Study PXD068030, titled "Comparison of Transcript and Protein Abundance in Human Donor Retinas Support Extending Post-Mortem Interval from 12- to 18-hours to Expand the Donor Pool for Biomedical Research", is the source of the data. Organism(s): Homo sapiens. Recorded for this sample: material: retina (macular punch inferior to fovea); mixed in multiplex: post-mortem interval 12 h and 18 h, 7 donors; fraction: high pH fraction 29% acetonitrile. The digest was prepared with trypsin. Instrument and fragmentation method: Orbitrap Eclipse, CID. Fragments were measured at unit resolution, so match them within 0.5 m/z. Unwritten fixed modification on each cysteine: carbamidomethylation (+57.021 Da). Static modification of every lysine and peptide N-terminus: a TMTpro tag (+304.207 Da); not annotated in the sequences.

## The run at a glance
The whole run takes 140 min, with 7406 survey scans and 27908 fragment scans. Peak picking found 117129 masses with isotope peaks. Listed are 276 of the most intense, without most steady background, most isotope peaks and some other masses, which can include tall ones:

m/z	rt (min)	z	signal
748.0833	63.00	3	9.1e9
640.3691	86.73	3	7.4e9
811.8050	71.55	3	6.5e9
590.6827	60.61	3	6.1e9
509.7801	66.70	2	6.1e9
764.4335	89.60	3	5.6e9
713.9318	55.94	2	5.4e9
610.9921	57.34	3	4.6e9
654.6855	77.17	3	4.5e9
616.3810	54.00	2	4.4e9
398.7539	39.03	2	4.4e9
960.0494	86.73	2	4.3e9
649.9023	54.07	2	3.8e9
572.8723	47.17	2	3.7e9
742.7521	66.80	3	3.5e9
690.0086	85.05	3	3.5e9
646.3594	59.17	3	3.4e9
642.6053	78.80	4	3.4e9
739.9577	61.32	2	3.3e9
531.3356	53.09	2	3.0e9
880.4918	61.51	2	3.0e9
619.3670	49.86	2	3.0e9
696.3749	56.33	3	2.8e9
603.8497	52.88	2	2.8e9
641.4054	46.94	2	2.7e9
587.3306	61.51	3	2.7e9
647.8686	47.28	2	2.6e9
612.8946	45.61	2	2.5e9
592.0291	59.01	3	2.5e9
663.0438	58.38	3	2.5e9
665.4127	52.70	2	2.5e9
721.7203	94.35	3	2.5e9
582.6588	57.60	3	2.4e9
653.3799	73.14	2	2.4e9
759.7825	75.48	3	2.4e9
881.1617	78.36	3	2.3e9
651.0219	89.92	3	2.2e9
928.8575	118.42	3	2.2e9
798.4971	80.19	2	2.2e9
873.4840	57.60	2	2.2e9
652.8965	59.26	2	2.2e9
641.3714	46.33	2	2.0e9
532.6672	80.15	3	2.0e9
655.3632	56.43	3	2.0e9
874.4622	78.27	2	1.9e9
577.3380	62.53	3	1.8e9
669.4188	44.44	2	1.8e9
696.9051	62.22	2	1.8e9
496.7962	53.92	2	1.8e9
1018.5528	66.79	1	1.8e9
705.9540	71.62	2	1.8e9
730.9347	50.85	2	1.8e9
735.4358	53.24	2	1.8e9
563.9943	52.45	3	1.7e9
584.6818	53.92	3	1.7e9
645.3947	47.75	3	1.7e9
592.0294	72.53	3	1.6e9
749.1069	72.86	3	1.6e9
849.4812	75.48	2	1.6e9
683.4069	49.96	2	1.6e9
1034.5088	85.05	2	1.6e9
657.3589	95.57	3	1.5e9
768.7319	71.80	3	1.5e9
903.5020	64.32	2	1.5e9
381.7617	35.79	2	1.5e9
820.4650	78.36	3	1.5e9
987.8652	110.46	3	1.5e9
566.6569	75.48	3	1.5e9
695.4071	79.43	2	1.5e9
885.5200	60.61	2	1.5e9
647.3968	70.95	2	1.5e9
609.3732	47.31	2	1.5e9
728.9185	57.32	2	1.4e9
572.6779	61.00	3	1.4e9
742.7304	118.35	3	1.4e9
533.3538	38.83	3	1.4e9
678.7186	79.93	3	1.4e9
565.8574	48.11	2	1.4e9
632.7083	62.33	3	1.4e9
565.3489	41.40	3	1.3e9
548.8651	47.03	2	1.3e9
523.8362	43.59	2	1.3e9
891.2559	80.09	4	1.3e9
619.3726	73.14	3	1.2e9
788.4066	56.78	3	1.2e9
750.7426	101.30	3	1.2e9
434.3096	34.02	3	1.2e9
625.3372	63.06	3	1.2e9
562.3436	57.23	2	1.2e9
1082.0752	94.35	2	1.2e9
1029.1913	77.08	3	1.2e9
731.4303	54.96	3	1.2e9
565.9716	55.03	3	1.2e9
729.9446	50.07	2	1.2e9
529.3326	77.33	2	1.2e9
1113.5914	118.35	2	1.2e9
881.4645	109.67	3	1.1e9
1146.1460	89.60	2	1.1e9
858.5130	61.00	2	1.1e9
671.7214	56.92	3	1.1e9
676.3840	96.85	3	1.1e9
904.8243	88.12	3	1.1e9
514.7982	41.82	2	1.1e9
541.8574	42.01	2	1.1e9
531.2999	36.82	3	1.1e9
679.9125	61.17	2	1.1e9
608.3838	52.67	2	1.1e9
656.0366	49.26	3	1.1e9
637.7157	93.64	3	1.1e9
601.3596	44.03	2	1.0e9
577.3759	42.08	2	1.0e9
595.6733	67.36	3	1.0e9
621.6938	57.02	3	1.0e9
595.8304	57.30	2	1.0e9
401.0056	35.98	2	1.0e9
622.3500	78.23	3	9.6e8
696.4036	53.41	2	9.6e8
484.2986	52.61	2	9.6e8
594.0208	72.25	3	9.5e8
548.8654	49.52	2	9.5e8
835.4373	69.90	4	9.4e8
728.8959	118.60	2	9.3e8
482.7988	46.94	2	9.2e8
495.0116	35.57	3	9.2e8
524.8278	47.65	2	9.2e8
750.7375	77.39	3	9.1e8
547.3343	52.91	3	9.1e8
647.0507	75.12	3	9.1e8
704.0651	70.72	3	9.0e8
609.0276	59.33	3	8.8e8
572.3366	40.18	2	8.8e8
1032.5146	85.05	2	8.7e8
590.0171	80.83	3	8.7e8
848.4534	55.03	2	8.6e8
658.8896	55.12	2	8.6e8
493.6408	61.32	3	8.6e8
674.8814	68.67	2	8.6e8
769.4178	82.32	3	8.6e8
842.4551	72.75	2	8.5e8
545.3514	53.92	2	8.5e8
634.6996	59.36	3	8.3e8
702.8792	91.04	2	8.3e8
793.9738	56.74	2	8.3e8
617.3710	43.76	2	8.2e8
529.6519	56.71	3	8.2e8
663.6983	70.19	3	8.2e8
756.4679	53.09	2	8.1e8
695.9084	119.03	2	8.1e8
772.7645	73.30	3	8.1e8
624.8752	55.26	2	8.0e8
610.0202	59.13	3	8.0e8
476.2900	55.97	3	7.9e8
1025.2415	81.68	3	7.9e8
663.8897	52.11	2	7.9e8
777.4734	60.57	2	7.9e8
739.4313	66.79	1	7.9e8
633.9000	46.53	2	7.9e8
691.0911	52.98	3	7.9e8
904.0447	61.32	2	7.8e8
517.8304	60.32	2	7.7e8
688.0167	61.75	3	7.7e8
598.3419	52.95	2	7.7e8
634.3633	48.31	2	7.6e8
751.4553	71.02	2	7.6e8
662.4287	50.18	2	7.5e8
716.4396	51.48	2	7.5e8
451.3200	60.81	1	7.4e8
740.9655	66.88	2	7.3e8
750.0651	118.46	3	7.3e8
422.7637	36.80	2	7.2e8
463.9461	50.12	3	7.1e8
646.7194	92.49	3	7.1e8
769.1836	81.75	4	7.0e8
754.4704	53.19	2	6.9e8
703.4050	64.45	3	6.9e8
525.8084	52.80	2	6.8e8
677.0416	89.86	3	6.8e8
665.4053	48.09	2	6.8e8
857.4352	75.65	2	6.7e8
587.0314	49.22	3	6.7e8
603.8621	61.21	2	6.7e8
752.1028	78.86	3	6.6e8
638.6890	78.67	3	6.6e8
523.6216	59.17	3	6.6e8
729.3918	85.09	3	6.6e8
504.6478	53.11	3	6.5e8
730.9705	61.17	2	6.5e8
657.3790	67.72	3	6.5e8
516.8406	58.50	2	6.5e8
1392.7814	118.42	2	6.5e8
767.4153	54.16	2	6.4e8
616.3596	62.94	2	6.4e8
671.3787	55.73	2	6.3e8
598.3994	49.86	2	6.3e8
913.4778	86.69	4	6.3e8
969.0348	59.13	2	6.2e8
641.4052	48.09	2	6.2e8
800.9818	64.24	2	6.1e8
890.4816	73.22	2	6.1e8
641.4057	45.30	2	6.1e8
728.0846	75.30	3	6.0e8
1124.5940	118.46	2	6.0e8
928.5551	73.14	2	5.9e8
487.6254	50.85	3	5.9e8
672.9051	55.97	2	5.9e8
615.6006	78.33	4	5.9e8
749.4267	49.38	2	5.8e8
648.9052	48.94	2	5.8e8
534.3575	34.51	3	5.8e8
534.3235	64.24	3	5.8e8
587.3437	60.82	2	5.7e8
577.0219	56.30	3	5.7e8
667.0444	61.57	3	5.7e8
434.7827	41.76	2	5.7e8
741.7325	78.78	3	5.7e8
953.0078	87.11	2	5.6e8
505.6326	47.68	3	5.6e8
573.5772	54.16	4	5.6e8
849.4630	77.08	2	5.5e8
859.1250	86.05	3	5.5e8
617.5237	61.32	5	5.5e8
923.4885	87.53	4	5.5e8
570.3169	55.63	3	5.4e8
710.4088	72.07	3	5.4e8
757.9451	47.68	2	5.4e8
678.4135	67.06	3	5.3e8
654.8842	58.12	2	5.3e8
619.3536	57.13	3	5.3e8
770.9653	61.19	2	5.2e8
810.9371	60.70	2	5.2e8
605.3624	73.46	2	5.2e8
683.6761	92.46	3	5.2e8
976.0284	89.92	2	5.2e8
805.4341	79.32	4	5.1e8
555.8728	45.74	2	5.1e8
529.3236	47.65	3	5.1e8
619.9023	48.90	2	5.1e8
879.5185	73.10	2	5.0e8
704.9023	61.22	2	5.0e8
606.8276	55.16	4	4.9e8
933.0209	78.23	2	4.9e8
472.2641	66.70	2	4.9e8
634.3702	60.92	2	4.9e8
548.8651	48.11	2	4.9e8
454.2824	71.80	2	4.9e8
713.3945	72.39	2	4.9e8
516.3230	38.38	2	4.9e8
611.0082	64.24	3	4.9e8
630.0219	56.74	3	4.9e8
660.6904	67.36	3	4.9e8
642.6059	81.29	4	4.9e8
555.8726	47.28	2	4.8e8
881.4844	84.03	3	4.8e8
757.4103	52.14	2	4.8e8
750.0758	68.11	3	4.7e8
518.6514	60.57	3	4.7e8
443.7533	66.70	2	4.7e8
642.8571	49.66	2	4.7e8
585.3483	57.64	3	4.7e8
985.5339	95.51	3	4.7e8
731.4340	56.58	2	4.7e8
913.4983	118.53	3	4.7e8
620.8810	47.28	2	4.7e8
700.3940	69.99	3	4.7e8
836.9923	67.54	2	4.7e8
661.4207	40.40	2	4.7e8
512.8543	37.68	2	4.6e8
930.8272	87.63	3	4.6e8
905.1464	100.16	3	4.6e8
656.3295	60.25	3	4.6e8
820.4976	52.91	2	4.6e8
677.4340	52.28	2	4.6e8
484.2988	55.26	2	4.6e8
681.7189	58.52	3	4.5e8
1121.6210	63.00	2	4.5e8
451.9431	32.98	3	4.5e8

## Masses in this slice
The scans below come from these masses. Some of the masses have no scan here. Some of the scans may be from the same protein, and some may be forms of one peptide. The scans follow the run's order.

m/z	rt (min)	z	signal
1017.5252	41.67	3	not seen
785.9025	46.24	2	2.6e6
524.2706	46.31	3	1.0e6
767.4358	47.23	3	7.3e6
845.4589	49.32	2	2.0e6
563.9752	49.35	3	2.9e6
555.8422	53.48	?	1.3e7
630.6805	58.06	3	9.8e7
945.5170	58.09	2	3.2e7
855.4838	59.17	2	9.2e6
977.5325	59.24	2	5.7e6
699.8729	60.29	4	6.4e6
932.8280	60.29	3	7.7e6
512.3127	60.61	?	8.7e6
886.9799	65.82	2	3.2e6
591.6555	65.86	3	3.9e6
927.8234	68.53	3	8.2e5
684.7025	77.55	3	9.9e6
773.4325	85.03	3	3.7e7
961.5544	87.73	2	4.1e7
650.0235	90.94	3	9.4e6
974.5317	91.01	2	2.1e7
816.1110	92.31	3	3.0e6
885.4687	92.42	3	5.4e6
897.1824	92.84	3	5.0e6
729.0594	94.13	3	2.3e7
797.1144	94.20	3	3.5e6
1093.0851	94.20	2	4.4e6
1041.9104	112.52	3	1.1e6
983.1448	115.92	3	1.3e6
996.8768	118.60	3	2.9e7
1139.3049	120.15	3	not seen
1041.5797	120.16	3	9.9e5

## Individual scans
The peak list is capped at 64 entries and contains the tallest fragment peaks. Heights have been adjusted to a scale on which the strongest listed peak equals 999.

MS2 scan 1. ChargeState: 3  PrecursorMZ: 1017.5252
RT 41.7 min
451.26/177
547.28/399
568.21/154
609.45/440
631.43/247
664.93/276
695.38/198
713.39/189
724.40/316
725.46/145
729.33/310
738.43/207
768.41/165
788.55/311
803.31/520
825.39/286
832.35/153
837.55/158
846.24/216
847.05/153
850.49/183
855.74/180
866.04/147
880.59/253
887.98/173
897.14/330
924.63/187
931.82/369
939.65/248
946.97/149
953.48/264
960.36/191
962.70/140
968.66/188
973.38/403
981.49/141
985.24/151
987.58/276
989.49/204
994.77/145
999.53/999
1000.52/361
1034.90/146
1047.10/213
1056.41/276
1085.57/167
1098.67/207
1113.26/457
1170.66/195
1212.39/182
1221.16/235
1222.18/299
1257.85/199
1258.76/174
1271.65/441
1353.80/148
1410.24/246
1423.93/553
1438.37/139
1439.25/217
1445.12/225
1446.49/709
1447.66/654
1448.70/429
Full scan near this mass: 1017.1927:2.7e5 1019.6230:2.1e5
Explained peaks:
y1	451.26
y3	609.45
y4	724.40
y5	825.39
y9	1170.66
b4	1085.57
b7(2+)	664.93
b8(2+)	729.33
b9(2+)	803.31
b11(2+)	897.14
b15(2+)	1056.41
b16(2+)	1113.26
b18(2+)	1221.16
b19(2+)	1271.65
b10-H2O(2+)	837.55
b11-H2O(2+)	887.98
b15-H2O(2+)	1047.10
y16(2+) or y6	939.65
y4 13C	725.46
ID: TKSCSGVEFSTSGSSNTDTGK with an M+1 precursor, 99%

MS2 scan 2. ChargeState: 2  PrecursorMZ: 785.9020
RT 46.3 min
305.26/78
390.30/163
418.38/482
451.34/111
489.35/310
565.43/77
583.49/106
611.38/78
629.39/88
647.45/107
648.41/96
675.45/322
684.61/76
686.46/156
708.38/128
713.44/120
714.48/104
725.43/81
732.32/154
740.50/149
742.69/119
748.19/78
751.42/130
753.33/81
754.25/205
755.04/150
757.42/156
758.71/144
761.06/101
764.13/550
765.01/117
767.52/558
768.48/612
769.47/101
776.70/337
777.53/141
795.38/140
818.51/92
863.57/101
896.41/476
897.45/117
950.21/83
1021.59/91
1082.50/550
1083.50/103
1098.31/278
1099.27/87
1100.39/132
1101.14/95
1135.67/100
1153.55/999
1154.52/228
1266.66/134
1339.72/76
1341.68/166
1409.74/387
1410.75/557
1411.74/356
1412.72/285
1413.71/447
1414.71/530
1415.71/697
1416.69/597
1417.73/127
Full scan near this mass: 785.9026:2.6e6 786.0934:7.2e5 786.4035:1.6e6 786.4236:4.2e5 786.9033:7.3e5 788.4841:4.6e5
Explained peaks:
y6	708.38
y7	795.38
y8	896.41
y9	1082.50
y10	1153.55
b1	418.38
b2	489.35
b3	675.45
b5	863.57
b7	1021.59
b8	1135.67
a1	390.30
a3	647.45
p-H2O(2+)	776.70
y8 13C	897.45
y9 13C	1083.50
y10 13C	1154.52
ID: LAWTSGTNCTR, 99%

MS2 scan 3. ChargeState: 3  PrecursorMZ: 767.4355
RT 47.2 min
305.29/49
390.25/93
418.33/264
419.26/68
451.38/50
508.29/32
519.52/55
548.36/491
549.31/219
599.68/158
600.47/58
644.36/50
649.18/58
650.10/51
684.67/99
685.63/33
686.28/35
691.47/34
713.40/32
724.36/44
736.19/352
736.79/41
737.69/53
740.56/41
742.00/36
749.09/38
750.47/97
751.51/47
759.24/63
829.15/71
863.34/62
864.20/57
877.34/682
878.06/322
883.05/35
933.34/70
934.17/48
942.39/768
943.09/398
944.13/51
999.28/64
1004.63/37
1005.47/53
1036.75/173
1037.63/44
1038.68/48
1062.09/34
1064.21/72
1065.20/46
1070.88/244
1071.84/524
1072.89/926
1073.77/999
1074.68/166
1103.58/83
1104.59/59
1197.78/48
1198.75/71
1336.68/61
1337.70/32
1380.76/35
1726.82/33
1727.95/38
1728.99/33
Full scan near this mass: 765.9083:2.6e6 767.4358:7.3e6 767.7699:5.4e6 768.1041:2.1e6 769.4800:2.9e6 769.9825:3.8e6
Explained peaks:
y1	451.38
y2	548.36
y4(2+)	519.52
y5	1197.78
y5(2+)	599.68
y6(2+)	649.18
y7(2+)	684.67
y8(2+)	749.09
y9(2+)	829.15
y11(2+)	942.39
b1	418.33
b3	644.36
b6	1004.63
b7	1103.58
b10(2+)	877.34
a1	390.25
b1 13C	419.26
y2 13C	549.31
b7 13C	1104.59
ID: LPECEAVCGKPK, 99%

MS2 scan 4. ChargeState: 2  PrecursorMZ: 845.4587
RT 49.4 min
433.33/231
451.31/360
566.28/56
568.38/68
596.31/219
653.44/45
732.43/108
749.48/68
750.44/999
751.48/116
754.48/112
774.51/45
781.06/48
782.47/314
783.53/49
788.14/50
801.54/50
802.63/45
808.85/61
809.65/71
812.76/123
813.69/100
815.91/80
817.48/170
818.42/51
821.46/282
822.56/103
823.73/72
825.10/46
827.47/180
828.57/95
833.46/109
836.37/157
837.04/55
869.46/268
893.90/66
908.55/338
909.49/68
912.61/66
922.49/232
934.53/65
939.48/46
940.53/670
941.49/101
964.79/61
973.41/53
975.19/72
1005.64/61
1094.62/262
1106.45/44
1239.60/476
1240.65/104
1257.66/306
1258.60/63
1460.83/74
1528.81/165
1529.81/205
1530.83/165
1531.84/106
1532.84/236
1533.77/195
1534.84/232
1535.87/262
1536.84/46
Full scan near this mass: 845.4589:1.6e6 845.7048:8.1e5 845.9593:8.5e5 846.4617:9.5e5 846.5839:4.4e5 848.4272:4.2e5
Explained peaks:
y1	451.31
y2	566.28
y3	653.44
y4	750.44
y5	821.46
y6	908.55
y7	1094.62
y8	1257.66
b1	433.33
b2	596.31
b3	782.47
b4	869.46
b5	940.53
b8	1239.60
y4-H2O	732.43
b5-H2O	922.49
a2	568.38
a3	754.48
p-H2O(2+)	836.37
y4 13C	751.48
b3 13C	783.53
y5 13C	822.56
y6 13C	909.49
b5 13C	941.49
y8 13C	1258.60
ID: QYWSAPSDK, 99%

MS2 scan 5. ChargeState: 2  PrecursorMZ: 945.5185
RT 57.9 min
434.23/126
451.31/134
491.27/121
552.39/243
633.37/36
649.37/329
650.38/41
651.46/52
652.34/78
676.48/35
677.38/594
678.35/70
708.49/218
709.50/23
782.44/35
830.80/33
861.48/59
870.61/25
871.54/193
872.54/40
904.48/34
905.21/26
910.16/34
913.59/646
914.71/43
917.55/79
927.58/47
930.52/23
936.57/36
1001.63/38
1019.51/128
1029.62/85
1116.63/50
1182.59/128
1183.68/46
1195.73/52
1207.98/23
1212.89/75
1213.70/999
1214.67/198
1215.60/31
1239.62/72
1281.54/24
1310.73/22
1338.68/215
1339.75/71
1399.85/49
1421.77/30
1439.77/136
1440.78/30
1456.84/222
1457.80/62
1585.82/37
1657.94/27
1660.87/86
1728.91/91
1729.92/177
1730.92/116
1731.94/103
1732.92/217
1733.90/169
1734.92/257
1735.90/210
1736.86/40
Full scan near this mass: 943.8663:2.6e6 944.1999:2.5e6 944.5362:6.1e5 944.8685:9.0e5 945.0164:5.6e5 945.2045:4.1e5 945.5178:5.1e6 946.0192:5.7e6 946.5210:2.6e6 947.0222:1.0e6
Explained peaks:
y1	451.31
y2	552.39
y3	651.46
y4	708.49
y5	871.54
y7	1029.62
y8	1116.63
y9	1213.70
y10	1399.85
y11	1456.84
b1	434.23
b2	491.27
b3	677.38
b5	861.48
b7	1019.51
b8	1182.59
b9	1239.62
b10	1338.68
b11	1439.77
y3-H2O	633.37
y9-H2O	1195.73
b6-H2O	930.52
b7-H2O	1001.63
b11-H2O	1421.77
a3	649.37
a10	1310.73
p-H2O(2+)	936.57
b3 13C	678.35
y4 13C	709.50
y5 13C	872.54
b8 13C	1183.68
y9 13C	1214.67
b10 13C	1339.75
b11 13C	1440.78
y11 13C	1457.80
ID: EGWPSSAYGVTK, 99%

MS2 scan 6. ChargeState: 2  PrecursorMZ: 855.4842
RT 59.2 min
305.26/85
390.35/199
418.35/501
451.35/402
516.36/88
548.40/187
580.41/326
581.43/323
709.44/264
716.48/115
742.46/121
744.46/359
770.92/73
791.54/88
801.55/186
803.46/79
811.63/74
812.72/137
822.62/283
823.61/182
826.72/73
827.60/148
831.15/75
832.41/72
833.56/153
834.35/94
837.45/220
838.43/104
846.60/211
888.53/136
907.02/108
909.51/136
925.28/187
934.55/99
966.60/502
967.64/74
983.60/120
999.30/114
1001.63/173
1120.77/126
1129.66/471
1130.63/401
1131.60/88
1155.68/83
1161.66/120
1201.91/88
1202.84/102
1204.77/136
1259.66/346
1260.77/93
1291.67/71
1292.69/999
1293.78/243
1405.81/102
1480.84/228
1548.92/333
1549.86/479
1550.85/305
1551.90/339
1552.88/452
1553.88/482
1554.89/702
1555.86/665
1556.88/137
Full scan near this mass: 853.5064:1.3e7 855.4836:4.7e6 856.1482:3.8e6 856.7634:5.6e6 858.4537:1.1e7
Explained peaks:
y1	451.35
y2	580.41
y3	709.44
y4	822.62
y5	909.51
y6	966.60
y7	1129.66
y8	1292.69
b1	418.35
b3	744.46
b4	801.55
b5	888.53
b6	1001.63
b8	1259.66
b6-H2O	983.60
a1	390.35
a3	716.48
p-H2O(2+)	846.60
y4 13C	823.61
y6 13C	967.64
b8 13C	1260.77
y8 13C	1293.78
ID: IYYGSLEEK, 99%

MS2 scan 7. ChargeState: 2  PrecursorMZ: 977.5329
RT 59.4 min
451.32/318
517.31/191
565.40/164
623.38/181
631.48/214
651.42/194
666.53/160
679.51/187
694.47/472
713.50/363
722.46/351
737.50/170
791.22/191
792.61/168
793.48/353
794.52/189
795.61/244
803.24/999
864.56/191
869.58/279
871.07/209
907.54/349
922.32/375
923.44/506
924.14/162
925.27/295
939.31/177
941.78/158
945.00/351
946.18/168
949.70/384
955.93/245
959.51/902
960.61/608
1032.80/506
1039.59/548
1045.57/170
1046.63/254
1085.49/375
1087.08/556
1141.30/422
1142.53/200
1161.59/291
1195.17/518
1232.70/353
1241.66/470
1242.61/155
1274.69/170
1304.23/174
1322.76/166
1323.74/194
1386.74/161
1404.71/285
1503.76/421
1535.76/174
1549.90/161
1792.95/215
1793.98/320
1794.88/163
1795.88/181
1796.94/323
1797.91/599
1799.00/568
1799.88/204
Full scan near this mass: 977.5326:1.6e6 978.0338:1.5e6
Explained peaks:
y1	451.32
y3	713.50
y5	869.58
y6	1032.80
y7	1161.59
y8	1232.70
y9(2+)	666.53
b3	623.38
b4	722.46
b5	793.48
b7	1085.49
b9	1241.66
b10	1404.71
b11	1503.76
y4-NH3	795.61
b10-H2O	1386.74
a4	694.47
b9 13C	1242.61
ID: SCAVAEYGVYVK, 99%

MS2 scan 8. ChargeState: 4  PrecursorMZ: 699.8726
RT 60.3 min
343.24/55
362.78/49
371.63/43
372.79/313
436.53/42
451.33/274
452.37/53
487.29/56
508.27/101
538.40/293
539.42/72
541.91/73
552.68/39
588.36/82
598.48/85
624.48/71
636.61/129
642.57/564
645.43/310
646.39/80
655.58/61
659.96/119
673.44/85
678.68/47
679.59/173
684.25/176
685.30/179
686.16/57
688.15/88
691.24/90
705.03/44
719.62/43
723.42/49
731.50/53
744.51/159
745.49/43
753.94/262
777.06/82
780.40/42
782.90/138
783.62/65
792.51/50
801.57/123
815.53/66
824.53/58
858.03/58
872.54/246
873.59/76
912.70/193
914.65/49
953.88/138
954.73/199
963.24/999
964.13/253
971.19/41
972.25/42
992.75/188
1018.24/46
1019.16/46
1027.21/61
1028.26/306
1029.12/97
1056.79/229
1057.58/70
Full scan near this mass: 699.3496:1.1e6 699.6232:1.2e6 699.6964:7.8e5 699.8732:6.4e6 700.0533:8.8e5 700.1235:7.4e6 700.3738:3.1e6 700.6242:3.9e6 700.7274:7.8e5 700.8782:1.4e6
Explained peaks:
y1	451.33
y2	538.40
y3(2+)	343.24
y6(2+)	487.29
y11(2+)	801.57
y12(2+)	858.03
y13(2+)	914.65
y14(2+)	963.24
y14(3+)	642.57
y15(2+)	1027.21
b3	588.36
b4	645.43
b5(2+)	372.79
b6	872.54
b10(2+)	655.58
b14(2+)	912.70
b15(2+)	992.75
b16(2+)	1028.26
b17(2+)	1056.79
y3 or y15(3+)	685.30
b5 or y10(2+)	744.51
y1 13C	452.37
y2 13C	539.42
b6 13C	873.59
ID: SPVGVQPILNEHTFCAGM[Oxidation]SK, 99%

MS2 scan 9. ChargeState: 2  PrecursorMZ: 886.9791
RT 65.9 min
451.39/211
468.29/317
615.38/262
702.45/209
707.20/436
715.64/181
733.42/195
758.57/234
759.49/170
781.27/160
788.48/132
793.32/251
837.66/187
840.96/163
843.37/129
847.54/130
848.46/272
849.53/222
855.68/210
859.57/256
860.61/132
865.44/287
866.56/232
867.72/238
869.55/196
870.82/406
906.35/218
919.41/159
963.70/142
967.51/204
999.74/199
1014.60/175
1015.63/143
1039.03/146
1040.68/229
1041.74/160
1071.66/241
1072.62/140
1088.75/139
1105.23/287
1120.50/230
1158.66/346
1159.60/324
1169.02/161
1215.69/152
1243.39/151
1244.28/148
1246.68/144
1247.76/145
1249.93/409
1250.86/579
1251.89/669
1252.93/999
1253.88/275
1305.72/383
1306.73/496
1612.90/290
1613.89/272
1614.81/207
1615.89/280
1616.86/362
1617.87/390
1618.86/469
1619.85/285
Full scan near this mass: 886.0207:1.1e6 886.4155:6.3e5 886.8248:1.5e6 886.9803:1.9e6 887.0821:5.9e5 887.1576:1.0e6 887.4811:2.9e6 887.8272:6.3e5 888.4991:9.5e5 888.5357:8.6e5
Explained peaks:
y6	733.42
y9	1014.60
y10	1071.66
y11	1158.66
y12	1305.72
b1	468.29
b2	615.38
b3	702.45
b7	1040.68
y9 13C	1015.63
b7 13C	1041.74
y10 13C	1072.62
ID: YFSGPAITLENTR, 90%

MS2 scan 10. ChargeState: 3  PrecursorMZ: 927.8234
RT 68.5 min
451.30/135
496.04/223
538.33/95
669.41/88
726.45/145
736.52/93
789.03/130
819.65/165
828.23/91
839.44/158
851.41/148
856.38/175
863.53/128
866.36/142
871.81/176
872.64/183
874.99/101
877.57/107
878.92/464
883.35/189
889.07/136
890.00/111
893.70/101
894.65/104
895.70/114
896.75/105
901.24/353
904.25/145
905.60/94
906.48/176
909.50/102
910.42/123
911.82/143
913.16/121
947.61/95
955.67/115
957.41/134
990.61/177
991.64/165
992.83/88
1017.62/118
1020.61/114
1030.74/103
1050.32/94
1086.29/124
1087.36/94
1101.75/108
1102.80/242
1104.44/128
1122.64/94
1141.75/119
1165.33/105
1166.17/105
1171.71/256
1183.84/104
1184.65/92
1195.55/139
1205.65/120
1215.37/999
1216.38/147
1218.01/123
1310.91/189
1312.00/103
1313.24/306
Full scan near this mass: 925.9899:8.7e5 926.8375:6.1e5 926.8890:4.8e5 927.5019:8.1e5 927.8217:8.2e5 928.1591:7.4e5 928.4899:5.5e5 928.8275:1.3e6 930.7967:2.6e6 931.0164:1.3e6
Against scan 8, the neutral mass is about 15.01 Da lighter. The peaks in common include scan 8's b6, b14(2+), y1 and y2. Shifted by that mass, divided by the ion's charge: scan 8's y14(2+) to 955.67.
Explained peaks:
y1	451.30
y2	538.33
y3	669.41
y4	726.45
y6	957.41
y7	1104.44
y8	1205.65
y10(2+)	736.52
y14(2+)	955.67
b6	872.64
b10	1310.91
b12(2+)	789.03
b13(2+)	839.44
b14(2+)	913.16
b18(2+)	1122.64
b10 13C	1312.00
ID: SPVGVQPILN[Deamidated]EHTFCAGMSK, 90%

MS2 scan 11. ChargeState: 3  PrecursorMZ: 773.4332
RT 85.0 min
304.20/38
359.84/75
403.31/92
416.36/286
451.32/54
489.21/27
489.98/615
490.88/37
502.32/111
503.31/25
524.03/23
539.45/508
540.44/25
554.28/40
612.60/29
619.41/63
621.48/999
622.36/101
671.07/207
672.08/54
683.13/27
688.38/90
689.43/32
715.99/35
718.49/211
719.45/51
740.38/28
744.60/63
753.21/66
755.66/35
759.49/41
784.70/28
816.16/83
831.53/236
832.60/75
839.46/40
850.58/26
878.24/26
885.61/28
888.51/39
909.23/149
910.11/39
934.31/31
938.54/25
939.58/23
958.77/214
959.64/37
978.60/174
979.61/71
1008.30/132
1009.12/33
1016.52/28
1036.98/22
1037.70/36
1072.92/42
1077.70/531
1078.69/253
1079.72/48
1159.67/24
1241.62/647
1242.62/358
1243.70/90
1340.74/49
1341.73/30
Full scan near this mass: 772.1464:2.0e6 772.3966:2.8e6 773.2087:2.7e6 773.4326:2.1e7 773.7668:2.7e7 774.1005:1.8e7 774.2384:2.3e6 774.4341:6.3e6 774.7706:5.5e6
Explained peaks:
y2	304.20
y3	403.31
y4	502.32
y5	688.38
y6	759.49
y7	888.51
y8	1016.52
y10	1241.62
y10(2+)	621.48
y11	1340.74
y11(2+)	671.07
y12(2+)	744.60
y14(2+)	850.58
b3	619.41
b4	718.49
b5	831.53
b5(2+)	416.36
b6	978.60
b6(2+)	489.98
b7	1077.70
b7(2+)	539.45
b10(2+)	715.99
b12(2+)	816.16
b13(2+)	909.23
b14(2+)	958.77
b15(2+)	1008.30
y5 13C	689.43
b4 13C	719.45
b5 13C	832.60
b6 13C	979.61
b7 13C	1078.69
y10 13C	1242.62
y11 13C	1341.73
ID: NTVVLFVPQQEAWVVER, 99%

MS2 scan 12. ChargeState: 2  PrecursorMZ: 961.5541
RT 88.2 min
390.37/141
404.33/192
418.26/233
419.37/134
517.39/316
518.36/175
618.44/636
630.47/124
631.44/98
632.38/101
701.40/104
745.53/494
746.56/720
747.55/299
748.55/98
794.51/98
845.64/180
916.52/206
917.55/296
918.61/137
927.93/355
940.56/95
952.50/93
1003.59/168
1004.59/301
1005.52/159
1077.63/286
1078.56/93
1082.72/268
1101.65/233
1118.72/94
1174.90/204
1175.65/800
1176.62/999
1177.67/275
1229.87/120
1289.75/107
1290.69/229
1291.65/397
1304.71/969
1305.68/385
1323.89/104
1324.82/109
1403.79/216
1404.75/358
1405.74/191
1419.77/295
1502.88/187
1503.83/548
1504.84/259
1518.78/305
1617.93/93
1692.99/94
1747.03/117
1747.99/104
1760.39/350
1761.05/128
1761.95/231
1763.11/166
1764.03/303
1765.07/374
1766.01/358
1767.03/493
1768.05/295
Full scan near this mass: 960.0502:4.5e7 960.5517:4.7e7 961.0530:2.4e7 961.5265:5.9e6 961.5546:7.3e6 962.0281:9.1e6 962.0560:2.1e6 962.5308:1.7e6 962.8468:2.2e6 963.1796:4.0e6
Explained peaks: no assignments
ID: unidentified

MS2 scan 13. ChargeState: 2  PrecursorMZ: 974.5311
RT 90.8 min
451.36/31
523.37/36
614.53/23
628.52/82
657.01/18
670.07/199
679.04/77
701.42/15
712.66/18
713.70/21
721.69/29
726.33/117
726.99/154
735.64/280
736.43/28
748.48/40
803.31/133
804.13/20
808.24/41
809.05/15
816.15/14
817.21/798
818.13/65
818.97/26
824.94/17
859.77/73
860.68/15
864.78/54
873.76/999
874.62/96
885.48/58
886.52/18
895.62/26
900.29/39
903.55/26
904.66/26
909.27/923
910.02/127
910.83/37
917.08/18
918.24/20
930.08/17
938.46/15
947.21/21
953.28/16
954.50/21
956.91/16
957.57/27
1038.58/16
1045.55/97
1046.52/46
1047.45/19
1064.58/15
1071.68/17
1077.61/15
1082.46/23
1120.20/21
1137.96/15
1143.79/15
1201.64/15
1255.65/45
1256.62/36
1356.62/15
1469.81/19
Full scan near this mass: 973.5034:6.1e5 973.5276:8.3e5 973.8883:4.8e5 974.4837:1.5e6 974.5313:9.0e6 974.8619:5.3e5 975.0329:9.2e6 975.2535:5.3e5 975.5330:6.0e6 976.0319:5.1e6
Explained peaks:
y8	903.55
b5	748.48
b7	1045.55
b9	1255.65
b9(2+)	628.52
b11(2+)	735.64
b12(2+)	817.21
b13(2+)	873.76
b14(2+)	909.27
b10-H2O(2+)	670.07
b11-H2O(2+)	726.33
b7 13C	1046.52
b9 13C	1256.62
ID: ALGSDHCPITLYLAL, 99%

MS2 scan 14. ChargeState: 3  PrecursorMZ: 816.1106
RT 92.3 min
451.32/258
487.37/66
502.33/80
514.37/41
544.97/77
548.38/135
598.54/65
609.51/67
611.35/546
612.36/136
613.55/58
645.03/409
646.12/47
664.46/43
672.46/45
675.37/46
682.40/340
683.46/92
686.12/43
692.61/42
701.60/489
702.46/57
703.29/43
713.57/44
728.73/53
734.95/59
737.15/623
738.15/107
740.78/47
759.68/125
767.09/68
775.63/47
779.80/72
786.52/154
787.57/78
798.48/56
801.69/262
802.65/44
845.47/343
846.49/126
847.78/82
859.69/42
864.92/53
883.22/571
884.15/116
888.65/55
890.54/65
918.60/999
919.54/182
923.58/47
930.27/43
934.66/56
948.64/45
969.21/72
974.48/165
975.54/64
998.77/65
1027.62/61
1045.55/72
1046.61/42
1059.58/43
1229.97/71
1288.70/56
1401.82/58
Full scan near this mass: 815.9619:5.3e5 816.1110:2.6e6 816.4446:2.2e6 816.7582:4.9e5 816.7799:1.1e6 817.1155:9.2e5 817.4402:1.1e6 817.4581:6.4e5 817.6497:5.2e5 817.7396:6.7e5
Explained peaks:
y1	451.32
y2	611.35
y3	682.40
y4	845.47
y5	974.48
y6	1045.55
b4	675.37
b8(2+)	544.97
b9(2+)	609.51
b10	1288.70
b10(2+)	645.03
b11	1401.82
b11(2+)	701.60
b12(2+)	737.15
b13(2+)	801.69
b14(2+)	883.22
b15(2+)	918.60
y3-H2O	664.46
y6-H2O	1027.62
b2-NH3	502.33
b5-H2O	786.52
a3	548.38
y2 13C	612.36
y3 13C	683.46
b5-H2O 13C	787.57
y4 13C	846.49
y6 13C	1046.61
ID: LTGVEGNLEALAEYACK, 99%

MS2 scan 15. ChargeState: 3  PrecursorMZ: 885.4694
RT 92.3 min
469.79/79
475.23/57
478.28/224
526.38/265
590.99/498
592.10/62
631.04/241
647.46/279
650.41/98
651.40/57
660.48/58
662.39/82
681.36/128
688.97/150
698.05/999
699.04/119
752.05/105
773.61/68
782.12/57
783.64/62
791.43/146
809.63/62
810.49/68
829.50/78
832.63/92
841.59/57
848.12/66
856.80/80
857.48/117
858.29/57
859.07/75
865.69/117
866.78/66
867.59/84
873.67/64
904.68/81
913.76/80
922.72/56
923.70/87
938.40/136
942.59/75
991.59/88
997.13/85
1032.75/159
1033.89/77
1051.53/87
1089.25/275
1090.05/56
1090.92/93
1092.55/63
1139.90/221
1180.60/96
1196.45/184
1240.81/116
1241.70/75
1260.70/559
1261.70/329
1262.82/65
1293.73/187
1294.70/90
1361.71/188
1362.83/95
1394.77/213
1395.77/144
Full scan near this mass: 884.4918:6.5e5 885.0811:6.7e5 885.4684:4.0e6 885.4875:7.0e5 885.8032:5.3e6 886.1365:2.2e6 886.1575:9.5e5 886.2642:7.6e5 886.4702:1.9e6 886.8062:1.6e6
Explained peaks:
y4	478.28
y6	662.39
y7	791.43
y9	991.59
y10	1092.55
y12	1260.70
y12(2+)	631.04
y13	1361.71
y13(2+)	681.36
y16(2+)	859.07
b3	650.41
b4	810.49
b5	938.40
b6	1051.53
b7	1180.60
b7(2+)	590.99
b8	1293.73
b9	1394.77
b9(2+)	698.05
b11(2+)	782.12
b12(2+)	832.63
b15(2+)	997.13
b16(2+)	1032.75
b17(2+)	1089.25
b18(2+)	1139.90
b20(2+)	1240.81
y12 13C	1261.70
b8 13C	1294.70
y13 13C	1362.83
b9 13C	1395.77
ID: VM[Oxidation]VCQLEITPATSLEALTMAR, 99%

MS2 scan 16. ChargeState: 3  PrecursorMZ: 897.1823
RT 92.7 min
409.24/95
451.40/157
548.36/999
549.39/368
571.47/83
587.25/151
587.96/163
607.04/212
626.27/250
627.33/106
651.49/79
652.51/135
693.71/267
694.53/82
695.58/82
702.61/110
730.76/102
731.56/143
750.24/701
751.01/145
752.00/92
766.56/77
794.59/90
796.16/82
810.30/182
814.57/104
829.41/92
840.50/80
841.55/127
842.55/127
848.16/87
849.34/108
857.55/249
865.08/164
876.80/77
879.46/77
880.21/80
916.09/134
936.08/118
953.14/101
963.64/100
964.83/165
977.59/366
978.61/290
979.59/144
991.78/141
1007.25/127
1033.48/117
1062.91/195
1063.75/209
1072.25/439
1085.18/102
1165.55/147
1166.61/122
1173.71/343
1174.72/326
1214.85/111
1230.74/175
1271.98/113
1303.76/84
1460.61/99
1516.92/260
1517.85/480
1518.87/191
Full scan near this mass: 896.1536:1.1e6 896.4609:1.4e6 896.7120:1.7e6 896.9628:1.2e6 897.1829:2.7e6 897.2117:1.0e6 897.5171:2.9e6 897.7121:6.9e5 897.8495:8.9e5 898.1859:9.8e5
Explained peaks:
y1	451.40
y2	548.36
y6	963.64
y8	1173.71
b5	814.57
b6	977.59
b10(2+)	702.61
b11	1516.92
b15(2+)	964.83
y13-H2O(2+)	848.16
y2 13C	549.39
b6 13C	978.61
ID: ILDPAYPDITLPLNSDVPK, 99%

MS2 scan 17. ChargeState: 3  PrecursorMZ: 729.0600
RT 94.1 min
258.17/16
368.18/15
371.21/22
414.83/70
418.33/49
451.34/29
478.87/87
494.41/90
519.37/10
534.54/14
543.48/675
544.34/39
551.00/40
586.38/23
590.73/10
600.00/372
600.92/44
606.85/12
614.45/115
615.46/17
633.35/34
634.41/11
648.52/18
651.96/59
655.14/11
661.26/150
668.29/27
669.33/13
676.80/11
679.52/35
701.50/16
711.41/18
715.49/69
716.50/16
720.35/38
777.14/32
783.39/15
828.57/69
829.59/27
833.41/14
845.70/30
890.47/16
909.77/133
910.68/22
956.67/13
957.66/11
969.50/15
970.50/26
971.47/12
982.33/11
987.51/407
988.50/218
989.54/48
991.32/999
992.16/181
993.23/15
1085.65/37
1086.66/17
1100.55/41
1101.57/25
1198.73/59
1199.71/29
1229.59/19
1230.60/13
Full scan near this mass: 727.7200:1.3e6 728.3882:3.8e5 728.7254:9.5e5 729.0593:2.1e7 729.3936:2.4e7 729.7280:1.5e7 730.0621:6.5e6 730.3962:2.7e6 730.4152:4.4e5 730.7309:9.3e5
Explained peaks:
y4	633.35
y5	720.35
y8	987.51
y8(2+)	494.41
y9	1100.55
y9(2+)	551.00
y10	1229.59
y11(2+)	679.52
b1	418.33
b3	586.38
b4	715.49
b5	828.57
b6(2+)	478.87
b7	1085.65
b7(2+)	543.48
b8	1198.73
b8(2+)	600.00
b12(2+)	777.14
b13(2+)	845.70
b14(2+)	909.77
b15(2+)	991.32
y8-NH3	970.50
y4 13C	634.41
b4 13C	716.50
b5 13C	829.59
y8-NH3 13C	971.47
y8 13C	988.50
b7 13C	1086.66
y9 13C	1101.57
b8 13C	1199.71
y10 13C	1230.60
ID: LPAELQELPGLSHQYW, 99%

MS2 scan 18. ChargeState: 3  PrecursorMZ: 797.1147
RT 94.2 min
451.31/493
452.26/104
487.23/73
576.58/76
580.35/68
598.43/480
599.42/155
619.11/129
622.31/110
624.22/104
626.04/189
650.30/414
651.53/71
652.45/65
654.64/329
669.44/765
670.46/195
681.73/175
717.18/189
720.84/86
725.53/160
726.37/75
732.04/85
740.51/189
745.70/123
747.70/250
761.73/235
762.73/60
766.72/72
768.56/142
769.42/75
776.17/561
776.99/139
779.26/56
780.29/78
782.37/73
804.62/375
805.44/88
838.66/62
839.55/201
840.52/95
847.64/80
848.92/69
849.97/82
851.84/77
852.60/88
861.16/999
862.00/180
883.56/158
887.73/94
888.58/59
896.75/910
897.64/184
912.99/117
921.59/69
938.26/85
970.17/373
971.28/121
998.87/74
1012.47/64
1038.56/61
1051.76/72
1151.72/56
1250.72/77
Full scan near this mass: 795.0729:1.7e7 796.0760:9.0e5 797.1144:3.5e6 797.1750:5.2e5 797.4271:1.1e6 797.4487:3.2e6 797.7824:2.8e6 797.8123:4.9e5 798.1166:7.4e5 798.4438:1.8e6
Explained peaks:
y1	451.31
y2	598.43
y3	669.44
y5	839.55
b7	1038.56
b8	1151.72
b9	1250.72
b9(2+)	626.04
b11(2+)	740.51
b12(2+)	776.17
b13(2+)	804.62
b14(2+)	861.16
b15(2+)	896.75
b16(2+)	970.17
y1 13C	452.26
y2 13C	599.42
y3 13C	670.46
y5 13C	840.52
ID: EYGGLDVLVN[Deamidated]NAGIAFK, 60%; alternatively EYGGLDVLVNN[Deamidated]AGIAFK, 40%
Same sequence; the site is what is uncertain.

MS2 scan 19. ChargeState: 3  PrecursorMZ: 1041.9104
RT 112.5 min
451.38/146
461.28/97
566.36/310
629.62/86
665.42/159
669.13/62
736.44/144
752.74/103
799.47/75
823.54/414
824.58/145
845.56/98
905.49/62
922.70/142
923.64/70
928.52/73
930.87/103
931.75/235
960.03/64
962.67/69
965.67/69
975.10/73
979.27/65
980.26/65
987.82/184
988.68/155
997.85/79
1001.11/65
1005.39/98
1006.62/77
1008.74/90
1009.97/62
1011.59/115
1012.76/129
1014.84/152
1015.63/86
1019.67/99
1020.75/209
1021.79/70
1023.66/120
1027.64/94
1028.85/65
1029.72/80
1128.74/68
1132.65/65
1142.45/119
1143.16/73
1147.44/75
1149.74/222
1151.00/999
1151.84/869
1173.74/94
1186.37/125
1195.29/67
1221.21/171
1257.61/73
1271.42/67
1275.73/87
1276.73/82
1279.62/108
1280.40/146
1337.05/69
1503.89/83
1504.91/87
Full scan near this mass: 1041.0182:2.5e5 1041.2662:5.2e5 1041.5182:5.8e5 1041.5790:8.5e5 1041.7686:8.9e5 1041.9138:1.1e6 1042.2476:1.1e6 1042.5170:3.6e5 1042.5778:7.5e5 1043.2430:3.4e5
Explained peaks:
y1	451.38
y2	566.36
y3	665.42
y4	736.44
y5	823.54
y8	1149.74
b2	461.28
b5	799.47
b6	928.52
b7	1027.64
b8	1128.74
b9	1275.73
b11	1503.89
b13(2+)	845.56
b15(2+)	931.75
b19(2+)	1151.00
b22(2+)	1279.62
y6-NH3	905.49
y7-NH3	1019.67
y8-NH3	1132.65
b16-H2O(2+)	979.27
b19-H2O(2+)	1142.45
b21-H2O(2+)	1221.21
y6 or b15-H2O(2+)	922.70
y5 13C	824.58
b9 13C	1276.73
b11 13C	1504.91
ID: GVPQIEVTFDIDAN[Deamidated]GILNVSAVDK, 85%

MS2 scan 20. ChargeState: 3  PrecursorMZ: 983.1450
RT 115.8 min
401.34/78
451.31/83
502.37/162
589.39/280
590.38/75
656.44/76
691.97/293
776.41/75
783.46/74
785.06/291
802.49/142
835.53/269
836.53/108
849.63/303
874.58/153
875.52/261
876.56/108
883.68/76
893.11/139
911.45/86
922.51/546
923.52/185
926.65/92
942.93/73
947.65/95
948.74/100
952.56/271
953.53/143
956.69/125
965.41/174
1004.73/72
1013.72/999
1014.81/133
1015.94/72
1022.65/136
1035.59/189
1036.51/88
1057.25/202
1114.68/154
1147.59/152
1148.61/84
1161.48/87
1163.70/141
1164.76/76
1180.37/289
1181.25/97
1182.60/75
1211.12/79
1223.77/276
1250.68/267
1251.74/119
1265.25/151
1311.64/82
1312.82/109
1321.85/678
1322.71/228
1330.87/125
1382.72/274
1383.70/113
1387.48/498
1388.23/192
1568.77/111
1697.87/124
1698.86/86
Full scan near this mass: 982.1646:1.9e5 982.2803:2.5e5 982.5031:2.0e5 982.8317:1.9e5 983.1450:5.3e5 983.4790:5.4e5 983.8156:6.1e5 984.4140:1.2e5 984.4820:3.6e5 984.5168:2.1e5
Explained peaks:
y3	401.34
y4	502.37
y5	589.39
y7	835.53
y8	922.51
y9	1035.59
y10	1163.70
y11	1250.68
y13(2+)	783.46
y15(2+)	883.68
b4	776.41
b5	875.52
b6	1022.65
b7	1182.60
b8	1311.64
b8(2+)	656.44
b9	1382.72
b10	1568.77
b10(2+)	785.06
b11	1697.87
b11(2+)	849.63
b12(2+)	893.11
b14(2+)	1013.72
b15(2+)	1057.25
b16(2+)	1114.68
b17(2+)	1180.37
b18(2+)	1223.77
b20(2+)	1330.87
b21(2+)	1387.48
y15-H2O(2+)	874.58
b19-H2O(2+)	1265.25
b20-H2O(2+)	1321.85
y5 13C	590.38
y7 13C	836.53
b5 13C	876.56
y8 13C	923.52
y9 13C	1036.51
y10 13C	1164.76
y11 13C	1251.74
b9 13C	1383.70
b11 13C	1698.86
ID: ENLDVFCEAWESQISDMSTLLR, 99%

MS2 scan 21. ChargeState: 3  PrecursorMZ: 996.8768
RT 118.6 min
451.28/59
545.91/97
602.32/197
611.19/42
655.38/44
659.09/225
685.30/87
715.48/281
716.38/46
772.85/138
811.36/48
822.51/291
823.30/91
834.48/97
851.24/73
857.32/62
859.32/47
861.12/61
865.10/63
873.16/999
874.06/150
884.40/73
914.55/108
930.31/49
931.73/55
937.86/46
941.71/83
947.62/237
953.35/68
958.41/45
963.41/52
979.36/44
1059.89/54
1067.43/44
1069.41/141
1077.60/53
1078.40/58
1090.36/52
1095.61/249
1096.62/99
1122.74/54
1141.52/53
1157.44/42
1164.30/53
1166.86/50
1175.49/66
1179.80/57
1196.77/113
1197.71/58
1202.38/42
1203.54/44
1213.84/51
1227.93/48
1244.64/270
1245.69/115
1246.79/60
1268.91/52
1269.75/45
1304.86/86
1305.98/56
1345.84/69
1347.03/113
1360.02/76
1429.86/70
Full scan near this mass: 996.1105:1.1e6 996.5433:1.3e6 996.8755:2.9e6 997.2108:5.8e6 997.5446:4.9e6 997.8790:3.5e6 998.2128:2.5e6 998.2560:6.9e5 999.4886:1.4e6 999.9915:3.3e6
Explained peaks:
y9	834.48
y10	947.62
y13	1244.64
y14	1345.84
b7(2+)	545.91
b9(2+)	659.09
b10	1429.86
b10(2+)	715.48
b12(2+)	822.51
b13(2+)	873.16
b17(2+)	1078.40
b20(2+)	1227.93
b17-H2O(2+)	1069.41
b22-H2O(2+)	1304.86
y13 13C	1245.69
ID: SENVQDLLLLDVTPLSLGIETAGGVM, 90%

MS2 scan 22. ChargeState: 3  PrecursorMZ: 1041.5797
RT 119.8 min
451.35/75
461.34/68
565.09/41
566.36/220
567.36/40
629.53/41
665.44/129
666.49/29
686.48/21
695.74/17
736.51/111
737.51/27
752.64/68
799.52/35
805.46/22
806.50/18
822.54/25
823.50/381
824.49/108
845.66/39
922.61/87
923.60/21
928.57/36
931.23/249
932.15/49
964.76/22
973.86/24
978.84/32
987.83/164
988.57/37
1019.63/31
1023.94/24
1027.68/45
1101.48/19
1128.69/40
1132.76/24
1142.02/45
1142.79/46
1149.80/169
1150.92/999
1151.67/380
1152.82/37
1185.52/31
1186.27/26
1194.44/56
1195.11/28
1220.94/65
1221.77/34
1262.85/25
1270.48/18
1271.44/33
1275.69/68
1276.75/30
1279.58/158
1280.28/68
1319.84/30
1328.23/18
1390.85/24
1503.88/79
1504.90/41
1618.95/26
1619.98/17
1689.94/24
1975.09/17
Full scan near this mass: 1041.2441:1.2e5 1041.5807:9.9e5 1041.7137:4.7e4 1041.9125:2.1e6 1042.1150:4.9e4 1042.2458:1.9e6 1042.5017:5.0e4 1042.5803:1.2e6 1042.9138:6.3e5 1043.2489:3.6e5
Against scan 19, the neutral mass is about 0.99 Da lighter. Recurring here: scan 19's b19(2+), b22(2+), y1, y2, y3, y4, y5 and y8.
Explained peaks:
y1	451.35
y2	566.36
y3	665.44
y4	736.51
y5	823.50
y6	922.61
y8	1149.80
y9	1262.85
y10	1319.84
b2	461.34
b4	686.48
b5	799.52
b6	928.57
b7	1027.68
b8	1128.69
b9	1275.69
b10	1390.85
b11	1503.88
b12	1618.95
b13	1689.94
b13(2+)	845.66
b15(2+)	931.23
b16(2+)	987.83
b19(2+)	1150.92
b22(2+)	1279.58
y5-H2O	805.46
y7-NH3	1019.63
y8-NH3	1132.76
y2 13C	567.36
y3 13C	666.49
y4 13C	737.51
y5 13C	824.49
y6 13C	923.60
b9 13C	1276.75
ID: GVPQIEVTFDIDANGILNVSAVDK, 99%

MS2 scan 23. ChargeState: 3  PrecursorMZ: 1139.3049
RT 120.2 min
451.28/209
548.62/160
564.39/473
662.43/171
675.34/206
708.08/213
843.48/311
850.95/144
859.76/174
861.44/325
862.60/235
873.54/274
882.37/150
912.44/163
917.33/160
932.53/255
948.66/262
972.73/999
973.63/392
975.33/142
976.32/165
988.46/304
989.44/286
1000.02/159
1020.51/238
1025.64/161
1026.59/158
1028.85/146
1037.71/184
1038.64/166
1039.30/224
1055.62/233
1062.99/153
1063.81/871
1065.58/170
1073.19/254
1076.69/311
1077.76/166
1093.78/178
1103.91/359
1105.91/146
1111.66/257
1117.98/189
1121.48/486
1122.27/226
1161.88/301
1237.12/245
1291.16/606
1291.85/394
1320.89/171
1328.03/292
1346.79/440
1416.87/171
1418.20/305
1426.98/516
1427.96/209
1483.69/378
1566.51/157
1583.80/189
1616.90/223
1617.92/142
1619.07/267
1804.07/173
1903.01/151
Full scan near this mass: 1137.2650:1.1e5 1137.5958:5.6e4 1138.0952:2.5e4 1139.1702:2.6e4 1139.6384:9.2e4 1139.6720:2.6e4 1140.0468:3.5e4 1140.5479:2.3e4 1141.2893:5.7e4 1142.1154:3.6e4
Explained peaks:
y3	451.28
y4	564.39
y8	948.66
y9	1076.69
y14	1619.07
y16(2+)	917.33
b5	873.54
b6	972.73
b12	1583.80
b17(2+)	1063.81
b24(2+)	1426.98
b25(2+)	1483.69
b19-H2O(2+)	1161.88
b24-H2O(2+)	1418.20
b21(2+) or y11	1291.16
b6 13C	973.63
y9 13C	1077.76
ID: EIVINVPEQSAVTLDNVTLQIDGVLYLR, 90%

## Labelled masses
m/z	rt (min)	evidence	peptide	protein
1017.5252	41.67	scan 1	TKSCSGVEFSTSGSSNTDTGK with an M+1 precursor	VDAC2
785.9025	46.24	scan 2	LAWTSGTNCTR	VDAC2
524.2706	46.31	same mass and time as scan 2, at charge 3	LAWTSGTNCTR	VDAC2
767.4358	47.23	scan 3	LPECEAVCGKPK	HP (or a close relative)
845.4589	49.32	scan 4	QYWSAPSDK	APEX1
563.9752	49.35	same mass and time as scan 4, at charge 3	QYWSAPSDK	APEX1
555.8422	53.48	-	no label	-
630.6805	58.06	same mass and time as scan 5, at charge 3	EGWPSSAYGVTK	CBR1
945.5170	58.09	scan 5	EGWPSSAYGVTK	CBR1
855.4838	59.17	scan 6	IYYGSLEEK	PRPF4
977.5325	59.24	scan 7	SCAVAEYGVYVK	HP (or a close relative)
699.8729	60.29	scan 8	SPVGVQPILNEHTFCAGM[Oxidation]SK	HP
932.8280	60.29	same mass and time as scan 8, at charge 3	SPVGVQPILNEHTFCAGM[Oxidation]SK	HP
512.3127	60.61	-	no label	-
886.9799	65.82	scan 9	YFSGPAITLENTR	UBE4B
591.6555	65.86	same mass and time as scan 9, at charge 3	YFSGPAITLENTR	UBE4B
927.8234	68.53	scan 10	SPVGVQPILN[Deamidated]EHTFCAGMSK	HP
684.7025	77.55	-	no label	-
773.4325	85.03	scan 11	NTVVLFVPQQEAWVVER	STOML2
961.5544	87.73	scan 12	no label	-
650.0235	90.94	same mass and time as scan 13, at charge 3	ALGSDHCPITLYLAL	APEX1
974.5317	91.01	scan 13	ALGSDHCPITLYLAL	APEX1
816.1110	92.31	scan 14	LTGVEGNLEALAEYACK	CTNNAL1
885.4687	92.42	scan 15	VM[Oxidation]VCQLEITPATSLEALTMAR	RBKS
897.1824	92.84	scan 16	ILDPAYPDITLPLNSDVPK	UBE4B
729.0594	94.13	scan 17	LPAELQELPGLSHQYW	APEX1
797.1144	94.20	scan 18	EYGGLDVLVN[Deamidated]NAGIAFK (site uncertain)	CBR1
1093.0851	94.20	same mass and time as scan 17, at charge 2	LPAELQELPGLSHQYW	APEX1
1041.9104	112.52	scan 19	GVPQIEVTFDIDAN[Deamidated]GILNVSAVDK	HSPA8
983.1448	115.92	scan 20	ENLDVFCEAWESQISDMSTLLR	CTNNAL1
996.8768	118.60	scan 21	SENVQDLLLLDVTPLSLGIETAGGVM	HSPA8 (or a close relative)
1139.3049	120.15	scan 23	EIVINVPEQSAVTLDNVTLQIDGVLYLR	STOML2
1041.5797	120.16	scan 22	GVPQIEVTFDIDANGILNVSAVDK	HSPA8

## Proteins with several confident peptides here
- Scans 1 and 2: 2 peptides of Non-selective voltage-gated ion channel VDAC2 (VDAC2, P45880). These scans cover residues 44-64 and 219-229 of its 294 residues.
- Scans 3, 7, 8 and 10: 3 peptides of Haptoglobin (HP, P00738). These scans cover residues 142-153, 326-345 and 380-391 of its 406 residues. 2 of the peptides could also come from a close relative.
- Scans 4, 13 and 17: 3 peptides of DNA repair nuclease/redox regulator APEX1 (APEX1, P27695). These scans cover residues 104-125 and 304-318 of its 318 residues.
- Scans 5 and 18: 2 peptides of Carbonyl reductase [NADPH] 1 (CBR1, P16152). These scans cover residues 80-96 and 187-198 of its 277 residues.
- Scans 9 and 16: 2 peptides of Ubiquitin conjugation factor E4 B (UBE4B, O95155). These scans cover residues 611-623 and 857-875 of its 1302 residues.
- Scans 11 and 23: 2 peptides of Stomatin-like protein 2, mitochondrial (STOML2, Q9UJZ1). These scans cover residues 35-51 and 81-108 of its 356 residues.
- Scans 14 and 20: 2 peptides of Alpha-catulin (CTNNAL1, Q9UBT7). These scans cover residues 423-439 and 499-520 of its 734 residues.
- Scans 19, 21 and 22: 2 peptides of Heat shock cognate 71 kDa protein (HSPA8, P11142). These scans cover residues 385-410 and 470-493 of its 646 residues. 1 of the peptides could also come from a close relative.